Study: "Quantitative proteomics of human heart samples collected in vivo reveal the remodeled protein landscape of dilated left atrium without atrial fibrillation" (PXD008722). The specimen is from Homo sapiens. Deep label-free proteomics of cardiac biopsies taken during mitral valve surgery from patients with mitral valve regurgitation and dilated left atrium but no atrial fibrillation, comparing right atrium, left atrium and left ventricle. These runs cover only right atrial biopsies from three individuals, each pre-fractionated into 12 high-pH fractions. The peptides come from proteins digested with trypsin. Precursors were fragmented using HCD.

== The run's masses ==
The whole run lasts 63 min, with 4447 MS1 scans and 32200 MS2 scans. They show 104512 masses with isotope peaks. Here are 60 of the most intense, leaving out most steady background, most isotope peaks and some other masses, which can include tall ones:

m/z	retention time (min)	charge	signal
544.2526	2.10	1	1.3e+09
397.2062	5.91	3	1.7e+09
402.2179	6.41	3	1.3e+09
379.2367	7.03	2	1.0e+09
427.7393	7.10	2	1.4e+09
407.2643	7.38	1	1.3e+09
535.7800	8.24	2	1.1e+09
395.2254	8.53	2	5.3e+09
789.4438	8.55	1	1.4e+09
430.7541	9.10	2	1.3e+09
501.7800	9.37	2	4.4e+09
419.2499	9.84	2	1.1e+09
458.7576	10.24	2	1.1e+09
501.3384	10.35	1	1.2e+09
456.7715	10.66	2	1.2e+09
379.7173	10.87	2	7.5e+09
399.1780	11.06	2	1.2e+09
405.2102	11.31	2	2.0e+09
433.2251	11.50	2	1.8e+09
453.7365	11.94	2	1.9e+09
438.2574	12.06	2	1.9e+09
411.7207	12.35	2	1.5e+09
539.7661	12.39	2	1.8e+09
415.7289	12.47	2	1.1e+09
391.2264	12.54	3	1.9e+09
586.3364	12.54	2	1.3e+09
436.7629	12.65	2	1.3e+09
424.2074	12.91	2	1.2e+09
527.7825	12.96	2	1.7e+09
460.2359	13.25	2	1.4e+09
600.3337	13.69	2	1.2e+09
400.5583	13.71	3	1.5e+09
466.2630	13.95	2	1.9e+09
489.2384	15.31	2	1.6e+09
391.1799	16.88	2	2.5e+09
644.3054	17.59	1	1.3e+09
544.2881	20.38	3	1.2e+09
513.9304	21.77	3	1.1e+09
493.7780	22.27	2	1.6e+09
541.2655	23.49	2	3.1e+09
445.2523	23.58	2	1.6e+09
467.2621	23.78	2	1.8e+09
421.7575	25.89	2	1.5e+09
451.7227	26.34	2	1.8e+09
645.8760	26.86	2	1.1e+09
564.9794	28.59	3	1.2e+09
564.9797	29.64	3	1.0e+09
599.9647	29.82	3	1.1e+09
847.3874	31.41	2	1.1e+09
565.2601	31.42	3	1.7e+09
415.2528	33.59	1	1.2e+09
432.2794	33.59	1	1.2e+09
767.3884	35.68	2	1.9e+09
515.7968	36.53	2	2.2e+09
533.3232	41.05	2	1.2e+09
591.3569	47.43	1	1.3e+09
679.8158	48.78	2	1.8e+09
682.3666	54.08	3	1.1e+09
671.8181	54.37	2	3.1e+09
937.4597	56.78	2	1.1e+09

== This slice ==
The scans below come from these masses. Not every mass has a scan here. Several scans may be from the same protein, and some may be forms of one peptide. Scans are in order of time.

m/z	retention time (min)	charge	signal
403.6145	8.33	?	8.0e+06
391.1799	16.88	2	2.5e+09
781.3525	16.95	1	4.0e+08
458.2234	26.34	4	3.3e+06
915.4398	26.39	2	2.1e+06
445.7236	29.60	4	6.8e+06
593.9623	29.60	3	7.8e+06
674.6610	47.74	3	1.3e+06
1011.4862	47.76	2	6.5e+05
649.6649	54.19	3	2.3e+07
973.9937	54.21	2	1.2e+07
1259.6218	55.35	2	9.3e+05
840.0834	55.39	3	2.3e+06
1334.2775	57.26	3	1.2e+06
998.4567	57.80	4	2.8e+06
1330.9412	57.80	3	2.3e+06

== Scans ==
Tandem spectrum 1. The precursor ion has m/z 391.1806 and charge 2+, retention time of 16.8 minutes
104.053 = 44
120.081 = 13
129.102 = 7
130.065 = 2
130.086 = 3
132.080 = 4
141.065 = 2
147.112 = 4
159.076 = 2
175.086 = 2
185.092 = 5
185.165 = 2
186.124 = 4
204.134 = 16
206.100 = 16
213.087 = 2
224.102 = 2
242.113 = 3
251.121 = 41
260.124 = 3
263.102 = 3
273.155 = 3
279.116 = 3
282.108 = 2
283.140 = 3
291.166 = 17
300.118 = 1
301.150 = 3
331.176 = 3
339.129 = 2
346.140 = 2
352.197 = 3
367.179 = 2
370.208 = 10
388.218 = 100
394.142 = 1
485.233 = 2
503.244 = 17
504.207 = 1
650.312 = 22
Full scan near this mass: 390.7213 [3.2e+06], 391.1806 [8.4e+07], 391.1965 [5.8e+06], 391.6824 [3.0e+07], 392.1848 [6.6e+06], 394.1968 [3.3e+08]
Assignments:
147.112 y1
204.134 y2
291.166 y3
388.218 y4
503.244 y5
650.312 y6
279.116 b2
394.142 b3
129.102 y1-H2O
130.086 y1-NH3
186.124 y2-H2O
273.155 y3-H2O
370.208 y4-H2O
485.233 y5-H2O
251.121 a2
185.092 int(PS)
213.087 int(DP)
224.102 int(PSG-H2O)
242.113 int(PSG)
263.102 int(FD)
282.108 int(DPS-H2O)
300.118 int(DPS)
104.053 Imm-M
120.081 Imm-F
Potential peptides:
1. MFDPSGK, confident

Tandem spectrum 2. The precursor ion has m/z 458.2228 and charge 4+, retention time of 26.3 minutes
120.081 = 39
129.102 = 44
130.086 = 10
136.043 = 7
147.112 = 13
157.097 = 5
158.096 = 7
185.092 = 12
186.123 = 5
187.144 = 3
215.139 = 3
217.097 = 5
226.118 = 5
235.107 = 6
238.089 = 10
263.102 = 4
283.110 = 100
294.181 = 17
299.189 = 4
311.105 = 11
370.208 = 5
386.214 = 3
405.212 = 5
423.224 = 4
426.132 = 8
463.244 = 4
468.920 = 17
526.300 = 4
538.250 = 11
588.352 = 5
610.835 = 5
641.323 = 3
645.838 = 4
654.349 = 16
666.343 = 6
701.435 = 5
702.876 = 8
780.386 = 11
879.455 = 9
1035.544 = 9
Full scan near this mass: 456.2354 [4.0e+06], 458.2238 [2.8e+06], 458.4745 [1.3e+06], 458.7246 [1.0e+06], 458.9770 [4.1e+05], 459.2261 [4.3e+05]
Assignments:
147.112 y1
294.181 y2
423.224 y3
538.250 y4
666.343 y5
780.386 y6
879.455 y7
1035.544 y9
610.835 y11++
654.349 y12++
702.876 y13++
468.920 y13+++
311.105 b2
426.132 b3
129.102 y1-H2O
130.086 y1-NH3
405.212 y3-H2O
645.838 y12-NH3++
136.043 a1
283.110 a2
157.097 int(GV)
185.092 int(PS)
186.123 int(GK)
235.107 int(FD-CO)
263.102 int(FD)
370.208 int(PSGK)
526.300 int(PSGKGV)
120.081 Imm-F
Potential peptides:
1. M[+31.9898]FDPSGKGVVNKDEFK, fairly confident

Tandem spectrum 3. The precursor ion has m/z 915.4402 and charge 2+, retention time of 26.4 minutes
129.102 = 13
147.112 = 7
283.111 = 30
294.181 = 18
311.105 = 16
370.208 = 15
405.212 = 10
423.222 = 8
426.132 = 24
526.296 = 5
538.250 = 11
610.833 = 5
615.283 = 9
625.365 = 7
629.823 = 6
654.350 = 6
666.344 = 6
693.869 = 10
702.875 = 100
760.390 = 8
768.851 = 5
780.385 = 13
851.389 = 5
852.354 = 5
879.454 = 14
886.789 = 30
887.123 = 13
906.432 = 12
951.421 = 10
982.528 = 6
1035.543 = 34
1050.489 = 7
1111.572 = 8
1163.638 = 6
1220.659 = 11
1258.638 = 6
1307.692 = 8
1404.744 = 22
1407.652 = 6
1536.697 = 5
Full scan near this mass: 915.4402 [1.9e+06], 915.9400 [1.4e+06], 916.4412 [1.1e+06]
Same neutral mass as scan 2, in a different charge state and at about the same time. Recurring here: scan 2's y4, y5, y6, y7, y9, y11++, y12++ and y13++.
Assignments:
147.112 y1
294.181 y2
423.222 y3
538.250 y4
666.344 y5
780.385 y6
879.454 y7
1035.543 y9
1163.638 y10
1220.659 y11
610.833 y11++
1307.692 y12
654.350 y12++
1404.744 y13
702.875 y13++
760.390 y14++
311.105 b2
426.132 b3
852.354 b8
951.421 b9
1050.489 b10
1407.652 b13
1536.697 b14
768.851 b14++
129.102 y1-H2O
405.212 y3-H2O
693.869 y13-H2O++
283.111 a2
906.432 parent-H2O++
370.208 int(PSGK)
526.296 int(PSGKGV)
Potential peptides:
1. M[+31.9898]FDPSGKGVVNKDEFK, leaning

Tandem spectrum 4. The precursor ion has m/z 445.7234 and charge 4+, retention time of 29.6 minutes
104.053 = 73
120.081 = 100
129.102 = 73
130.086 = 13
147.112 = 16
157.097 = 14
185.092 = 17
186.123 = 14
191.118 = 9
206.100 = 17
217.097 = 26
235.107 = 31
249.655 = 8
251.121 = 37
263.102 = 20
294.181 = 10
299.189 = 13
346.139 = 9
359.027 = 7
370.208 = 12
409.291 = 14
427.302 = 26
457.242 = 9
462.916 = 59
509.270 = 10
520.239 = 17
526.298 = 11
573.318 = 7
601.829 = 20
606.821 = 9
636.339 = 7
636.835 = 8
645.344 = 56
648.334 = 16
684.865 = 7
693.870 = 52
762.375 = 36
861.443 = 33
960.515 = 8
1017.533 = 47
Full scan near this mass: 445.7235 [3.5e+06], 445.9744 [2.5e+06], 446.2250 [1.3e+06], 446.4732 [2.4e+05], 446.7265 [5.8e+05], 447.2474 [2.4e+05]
Assignments:
147.112 y1
294.181 y2
520.239 y4
648.334 y5
762.375 y6
861.443 y7
960.515 y8
1017.533 y9
509.270 y9++
573.318 y10++
601.829 y11++
645.344 y12++
693.870 y13++
462.916 y13+++
129.102 y1-H2O
130.086 y1-NH3
636.339 y12-H2O++
636.835 y12-NH3++
684.865 y13-H2O++
251.121 a2
157.097 int(GV)
185.092 int(PS)
186.123 int(GK)
235.107 int(FD-CO)
263.102 int(FD)
370.208 int(PSGK)
526.298 int(PSGKGV)
104.053 Imm-M
120.081 Imm-F
Potential peptides:
1. MFDPSGKGVVNKD[-18.0106]EFK, leaning
2. MFDPSGKGVVNKDE[-18.0106]FK, doubtful
The fragments leave the site open.

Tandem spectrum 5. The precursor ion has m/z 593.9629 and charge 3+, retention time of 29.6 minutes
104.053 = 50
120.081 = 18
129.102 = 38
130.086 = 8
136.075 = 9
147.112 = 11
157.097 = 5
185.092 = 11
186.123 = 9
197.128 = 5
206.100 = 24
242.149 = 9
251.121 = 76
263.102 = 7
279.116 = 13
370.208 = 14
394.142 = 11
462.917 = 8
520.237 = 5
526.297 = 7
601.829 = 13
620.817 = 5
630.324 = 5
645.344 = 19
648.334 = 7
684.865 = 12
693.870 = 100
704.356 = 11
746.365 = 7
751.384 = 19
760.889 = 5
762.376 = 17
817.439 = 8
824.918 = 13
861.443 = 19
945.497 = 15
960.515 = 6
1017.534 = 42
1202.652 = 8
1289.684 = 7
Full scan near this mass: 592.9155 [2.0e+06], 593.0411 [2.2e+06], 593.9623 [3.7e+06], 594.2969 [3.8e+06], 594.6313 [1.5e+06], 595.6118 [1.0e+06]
Compared with scan 1, the neutral mass is about 998.52 Da heavier. Recurring here: scan 1's b2, b3 and y1. Shifted by that mass: that scan's y2 to 1202.652 (y11 here), y3 to 1289.684 (y12 here).
Assignments:
147.112 y1
520.237 y4
648.334 y5
762.376 y6
861.443 y7
960.515 y8
1017.534 y9
1202.652 y11
601.829 y11++
1289.684 y12
645.344 y12++
693.870 y13++
462.917 y13+++
751.384 y14++
824.918 y15++
279.116 b2
394.142 b3
129.102 y1-H2O
130.086 y1-NH3
630.324 y5-H2O
684.865 y13-H2O++
251.121 a2
157.097 int(GV)
185.092 int(PS)
186.123 int(GK)
263.102 int(FD)
370.208 int(PSGK)
526.297 int(PSGKGV)
104.053 Imm-M
120.081 Imm-F
Potential peptides:
1. MFDPSGKGVVNKD[-18.0106]EFK, leaning
2. MFDPSGKGVVNKDE[-18.0106]FK, doubtful
The fragments leave the site open.

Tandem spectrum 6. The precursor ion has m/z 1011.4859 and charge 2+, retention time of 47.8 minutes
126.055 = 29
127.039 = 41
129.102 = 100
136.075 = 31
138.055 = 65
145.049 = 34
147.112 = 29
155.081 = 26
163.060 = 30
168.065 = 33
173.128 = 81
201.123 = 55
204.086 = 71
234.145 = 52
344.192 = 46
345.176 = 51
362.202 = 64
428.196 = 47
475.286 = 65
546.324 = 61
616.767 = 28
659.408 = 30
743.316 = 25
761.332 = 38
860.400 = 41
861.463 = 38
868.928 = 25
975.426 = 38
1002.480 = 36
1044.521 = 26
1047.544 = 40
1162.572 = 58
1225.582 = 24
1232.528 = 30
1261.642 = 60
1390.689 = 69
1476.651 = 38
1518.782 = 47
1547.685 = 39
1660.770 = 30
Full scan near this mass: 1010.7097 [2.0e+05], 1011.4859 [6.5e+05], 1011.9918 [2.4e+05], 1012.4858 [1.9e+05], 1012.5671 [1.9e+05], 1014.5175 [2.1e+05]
Assignments:
147.112 y1
234.145 y2
362.202 y3
475.286 y4
546.324 y5
659.408 y6
1047.544 y9
1162.572 y10
1261.642 y11
1390.689 y12
1518.782 y13
868.928 y15++
155.081 b2
761.332 b7
860.400 b8
975.426 b9
1232.528 b11
616.767 b11++
1476.651 b13
1547.685 b14
1660.770 b15
129.102 y1-H2O
344.192 y3-H2O
345.176 y3-NH3
743.316 b7-H2O
1002.480 parent-H2O++
Potential peptides:
1. GPMSMKEVDEQMLAIQSK, confident

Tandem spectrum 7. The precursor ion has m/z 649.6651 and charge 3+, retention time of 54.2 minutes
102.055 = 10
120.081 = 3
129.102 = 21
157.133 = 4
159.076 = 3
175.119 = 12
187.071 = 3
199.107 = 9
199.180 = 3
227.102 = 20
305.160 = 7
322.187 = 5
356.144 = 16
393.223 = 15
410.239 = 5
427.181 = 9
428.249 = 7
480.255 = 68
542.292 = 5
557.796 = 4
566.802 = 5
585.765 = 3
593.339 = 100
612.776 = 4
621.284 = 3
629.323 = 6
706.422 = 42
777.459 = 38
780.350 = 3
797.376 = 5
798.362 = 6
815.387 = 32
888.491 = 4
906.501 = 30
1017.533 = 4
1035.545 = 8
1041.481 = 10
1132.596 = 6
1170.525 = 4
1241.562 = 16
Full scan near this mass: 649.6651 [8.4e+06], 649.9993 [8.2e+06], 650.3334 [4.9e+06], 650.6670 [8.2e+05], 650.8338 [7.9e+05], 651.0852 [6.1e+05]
Assignments:
175.119 y1
322.187 y2
393.223 y3
480.255 y4
593.339 y5
706.422 y6
777.459 y7
906.501 y8
1035.545 y9
1132.596 y10
566.802 y10++
187.071 b2
428.249 b4
542.292 b5
815.387 b8
1041.481 b10
1170.525 b11
585.765 b11++
1241.562 b12
621.284 b12++
305.160 y2-NH3
888.491 y8-H2O
1017.533 y9-H2O
557.796 y10-H2O++
410.239 b4-H2O
797.376 b8-H2O
798.362 b8-NH3
612.776 b12-NH3++
159.076 a2
199.107 int(PE-CO)
227.102 int(PE)
356.144 int(PEE)
427.181 int(PEEA)
102.055 Imm-E
120.081 Imm-F
Potential peptides:
1. GEKLNGTDPEEAILSAFR, confident

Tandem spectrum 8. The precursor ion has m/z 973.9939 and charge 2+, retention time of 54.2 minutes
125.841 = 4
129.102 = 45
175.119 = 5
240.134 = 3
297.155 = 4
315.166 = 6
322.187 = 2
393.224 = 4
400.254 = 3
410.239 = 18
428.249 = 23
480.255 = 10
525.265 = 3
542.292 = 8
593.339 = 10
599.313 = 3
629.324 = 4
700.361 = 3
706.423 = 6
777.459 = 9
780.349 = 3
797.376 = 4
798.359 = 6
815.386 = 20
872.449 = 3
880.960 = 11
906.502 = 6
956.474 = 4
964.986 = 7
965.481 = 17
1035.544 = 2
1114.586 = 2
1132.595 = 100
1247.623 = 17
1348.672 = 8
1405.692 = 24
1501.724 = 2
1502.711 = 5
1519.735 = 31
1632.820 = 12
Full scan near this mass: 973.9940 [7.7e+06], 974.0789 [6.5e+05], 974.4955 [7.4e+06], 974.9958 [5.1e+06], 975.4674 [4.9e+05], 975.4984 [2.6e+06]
The same neutral mass as scan 7, at another charge and at about the same time. Shared peaks include that scan's y3, y4, y5, y6, y7, y8, y9 and y10.
Assignments:
175.119 y1
322.187 y2
393.224 y3
480.255 y4
593.339 y5
706.423 y6
777.459 y7
906.502 y8
1035.544 y9
1132.595 y10
1247.623 y11
1348.672 y12
1405.692 y13
1519.735 y14
1632.820 y15
880.960 y16++
315.166 b3
428.249 b4
542.292 b5
599.313 b6
700.361 b7
815.386 b8
1114.586 y10-H2O
1501.724 y14-H2O
1502.711 y14-NH3
872.449 y16-NH3++
297.155 b3-H2O
410.239 b4-H2O
525.265 b5-NH3
797.376 b8-H2O
798.359 b8-NH3
400.254 a4
964.986 parent-H2O++
965.481 parent-NH3++
Potential peptides:
1. GEKLNGTDPEEAILSAFR, confident

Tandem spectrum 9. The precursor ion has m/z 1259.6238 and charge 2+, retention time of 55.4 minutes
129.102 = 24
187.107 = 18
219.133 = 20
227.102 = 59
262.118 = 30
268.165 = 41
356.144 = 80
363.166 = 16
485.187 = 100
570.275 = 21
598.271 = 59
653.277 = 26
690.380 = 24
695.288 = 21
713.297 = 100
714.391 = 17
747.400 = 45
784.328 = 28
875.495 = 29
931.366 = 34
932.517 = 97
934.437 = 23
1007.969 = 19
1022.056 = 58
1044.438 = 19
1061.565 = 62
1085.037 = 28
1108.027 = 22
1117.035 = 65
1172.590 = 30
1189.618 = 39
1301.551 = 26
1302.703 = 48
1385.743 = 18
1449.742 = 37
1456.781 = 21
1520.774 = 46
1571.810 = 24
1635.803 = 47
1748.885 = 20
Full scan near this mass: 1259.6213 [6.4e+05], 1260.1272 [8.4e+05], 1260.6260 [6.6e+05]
Assignments:
219.133 y2
690.380 y6
747.400 y7
875.495 y8
932.517 y9
1061.565 y10
1189.618 y11
1302.703 y12
1449.742 y13
1520.774 y14
1635.803 y15
1748.885 y16
1117.035 y20++
187.107 b2
1172.590 y11-NH3
1385.743 y13-CH4SO
1456.781 y14-CH4SO
1571.810 y15-CH4SO
1085.037 y20-CH4SO++
1108.027 y20-H2O++
268.165 b3-H2O
227.102 int(PE)
262.118 int(NF)
356.144 int(PEE)
363.166 int(NFT)
485.187 int(PEEE)
598.271 int(PEEEL)
713.297 int(PEEELD)
Potential peptides:
1. VSVPEEELDAM[+15.9949]LQEGKGPINFTV, confident

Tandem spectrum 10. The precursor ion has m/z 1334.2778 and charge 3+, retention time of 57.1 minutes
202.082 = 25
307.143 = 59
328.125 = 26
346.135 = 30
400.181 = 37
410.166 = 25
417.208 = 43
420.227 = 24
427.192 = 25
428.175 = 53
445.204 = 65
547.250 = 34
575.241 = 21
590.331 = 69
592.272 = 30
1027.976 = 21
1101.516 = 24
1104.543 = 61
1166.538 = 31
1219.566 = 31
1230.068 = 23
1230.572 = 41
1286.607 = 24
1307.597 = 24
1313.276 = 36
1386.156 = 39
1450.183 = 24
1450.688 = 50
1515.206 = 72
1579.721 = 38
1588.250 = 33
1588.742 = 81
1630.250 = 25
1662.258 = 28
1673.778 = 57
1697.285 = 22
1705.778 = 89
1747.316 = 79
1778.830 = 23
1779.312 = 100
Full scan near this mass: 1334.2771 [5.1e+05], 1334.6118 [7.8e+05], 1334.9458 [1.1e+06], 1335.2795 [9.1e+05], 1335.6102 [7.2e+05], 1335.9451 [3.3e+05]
Assignments:
307.143 y2
420.227 y3
590.331 y5
1104.543 y9
1219.566 y10
1579.721 y13
1027.976 y17++
1101.516 y18++
1230.068 y20++
1286.607 y21++
1386.156 y23++
1450.183 y24++
1588.250 y26++
346.135 b4
445.204 b5
592.272 b6
328.125 b4-H2O
427.192 b5-H2O
428.175 b5-NH3
575.241 b6-NH3
417.208 a5
202.082 int(SN)
1230.572 y20++ iso1
1450.688 y24++ iso1
1588.742 y26++ iso1
Potential peptides:
1. GSSNVFSM[+15.9949]FEQAQIQEFKEAFSC[+57.0215]IDQN[+0.9840]RDGIIC[+57.0215]K, tentative
2. GSSNVFSM[+15.9949]FEQAQIQEFKEAFSC[+57.0215]IDQ[+0.9840]NRDGIIC[+57.0215]K, doubtful
The fragments leave the site open.

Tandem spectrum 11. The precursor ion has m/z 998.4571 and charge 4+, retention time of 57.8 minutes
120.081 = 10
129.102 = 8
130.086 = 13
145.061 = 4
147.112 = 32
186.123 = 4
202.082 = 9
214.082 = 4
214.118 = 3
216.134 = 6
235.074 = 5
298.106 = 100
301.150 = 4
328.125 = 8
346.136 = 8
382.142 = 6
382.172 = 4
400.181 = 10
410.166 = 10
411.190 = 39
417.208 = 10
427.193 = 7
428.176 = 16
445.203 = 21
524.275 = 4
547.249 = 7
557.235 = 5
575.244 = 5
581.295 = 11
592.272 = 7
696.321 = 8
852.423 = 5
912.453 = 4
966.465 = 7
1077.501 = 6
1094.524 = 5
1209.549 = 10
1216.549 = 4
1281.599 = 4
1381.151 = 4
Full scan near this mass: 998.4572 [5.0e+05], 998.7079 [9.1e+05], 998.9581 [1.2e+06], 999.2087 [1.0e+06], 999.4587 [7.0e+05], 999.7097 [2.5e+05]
Assignments:
147.112 y1
298.106 y2
411.190 y3
524.275 y4
581.295 y5
696.321 y6
852.423 y7
966.465 y8
1094.524 y9
1209.549 y10
1281.599 y21++
1381.151 y23++
145.061 b2
346.136 b4
445.203 b5
592.272 b6
129.102 y1-H2O
130.086 y1-NH3
1077.501 y9-NH3
1216.549 y20-NH3++
214.082 b3-H2O
328.125 b4-H2O
427.193 b5-H2O
428.176 b5-NH3
575.244 b6-NH3
417.208 a5
186.123 int(NV-CO)
202.082 int(SN)
214.118 int(NV)
235.074 int(SM[+15.9949])
301.150 int(SNV)
382.142 int(FSM[+15.9949])
120.081 Imm-F
Potential peptides:
1. GSSNVFSM[+15.9949]FEQAQIQEFKEAFSC[+57.0215]IDQNRDGIIC[+47.9847]K, tentative

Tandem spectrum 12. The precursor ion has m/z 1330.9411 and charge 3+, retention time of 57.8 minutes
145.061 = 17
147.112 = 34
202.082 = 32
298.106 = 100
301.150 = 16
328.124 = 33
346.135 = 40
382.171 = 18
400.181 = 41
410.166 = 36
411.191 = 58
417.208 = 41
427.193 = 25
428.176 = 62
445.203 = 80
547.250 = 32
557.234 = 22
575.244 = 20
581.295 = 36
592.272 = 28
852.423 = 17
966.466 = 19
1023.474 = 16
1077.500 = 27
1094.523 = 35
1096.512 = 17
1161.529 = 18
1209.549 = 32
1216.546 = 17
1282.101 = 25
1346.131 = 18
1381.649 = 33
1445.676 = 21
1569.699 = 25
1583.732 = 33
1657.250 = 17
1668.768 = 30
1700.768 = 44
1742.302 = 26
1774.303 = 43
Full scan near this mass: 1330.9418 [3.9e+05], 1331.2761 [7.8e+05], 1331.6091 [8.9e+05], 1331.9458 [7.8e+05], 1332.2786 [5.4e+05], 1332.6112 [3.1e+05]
Assignments:
147.112 y1
298.106 y2
411.191 y3
581.295 y5
852.423 y7
966.466 y8
1094.523 y9
1209.549 y10
1569.699 y13
1096.512 y18++
145.061 b2
346.135 b4
445.203 b5
592.272 b6
1077.500 y9-NH3
1216.546 y20-NH3++
328.124 b4-H2O
427.193 b5-H2O
428.176 b5-NH3
575.244 b6-NH3
417.208 a5
202.082 int(SN)
301.150 int(SNV)
Potential peptides:
1. GSSNVFSM[+15.9949]FEQAQIQEFKEAFSC[+57.0215]IDQNRDGIIC[+47.9847]K, tentative

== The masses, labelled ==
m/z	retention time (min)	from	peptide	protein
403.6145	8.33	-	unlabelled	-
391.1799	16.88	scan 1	MFDPSGK	MYL7
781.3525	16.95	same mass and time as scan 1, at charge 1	MFDPSGK	MYL7
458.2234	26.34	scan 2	M[+31.9898]FDPSGKGVVNKDEFK	MYL7
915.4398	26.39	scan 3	M[+31.9898]FDPSGKGVVNKDEFK (uncertain)	MYL7, if the peptide is right
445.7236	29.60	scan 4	MFDPSGKGVVNKD[-18.0106]EFK (site uncertain)	MYL7
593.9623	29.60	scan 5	MFDPSGKGVVNKD[-18.0106]EFK (site uncertain)	MYL7
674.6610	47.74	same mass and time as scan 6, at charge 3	GPMSMKEVDEQMLAIQSK	TUBB6
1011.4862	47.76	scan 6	GPMSMKEVDEQMLAIQSK	TUBB6
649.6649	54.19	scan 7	GEKLNGTDPEEAILSAFR	MYL7
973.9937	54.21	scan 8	GEKLNGTDPEEAILSAFR	MYL7
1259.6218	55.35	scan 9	VSVPEEELDAM[+15.9949]LQEGKGPINFTV	MYL7
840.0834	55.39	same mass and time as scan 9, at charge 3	VSVPEEELDAM[+15.9949]LQEGKGPINFTV	MYL7
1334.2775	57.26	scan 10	GSSNVFSM[+15.9949]FEQAQIQEFKEAFSC[+57.0215]IDQN[+0.9840]RDGIIC[+57.0215]K (site uncertain)	MYL7
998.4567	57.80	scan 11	GSSNVFSM[+15.9949]FEQAQIQEFKEAFSC[+57.0215]IDQNRDGIIC[+47.9847]K (only a guess)	MYL7, if the peptide is right
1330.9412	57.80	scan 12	GSSNVFSM[+15.9949]FEQAQIQEFKEAFSC[+57.0215]IDQNRDGIIC[+47.9847]K (only a guess)	MYL7, if the peptide is right

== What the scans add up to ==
- Scans 1, 2, 4, 5, 7, 8, 9 and 10: 5 peptides of Myosin regulatory light chain 2, atrial isoform (MYL7, Q01449). These scans cover residues 21-54, 67-89 and 95-128 of its 175 residues. Scans 3, 11 and 12 may belong here too.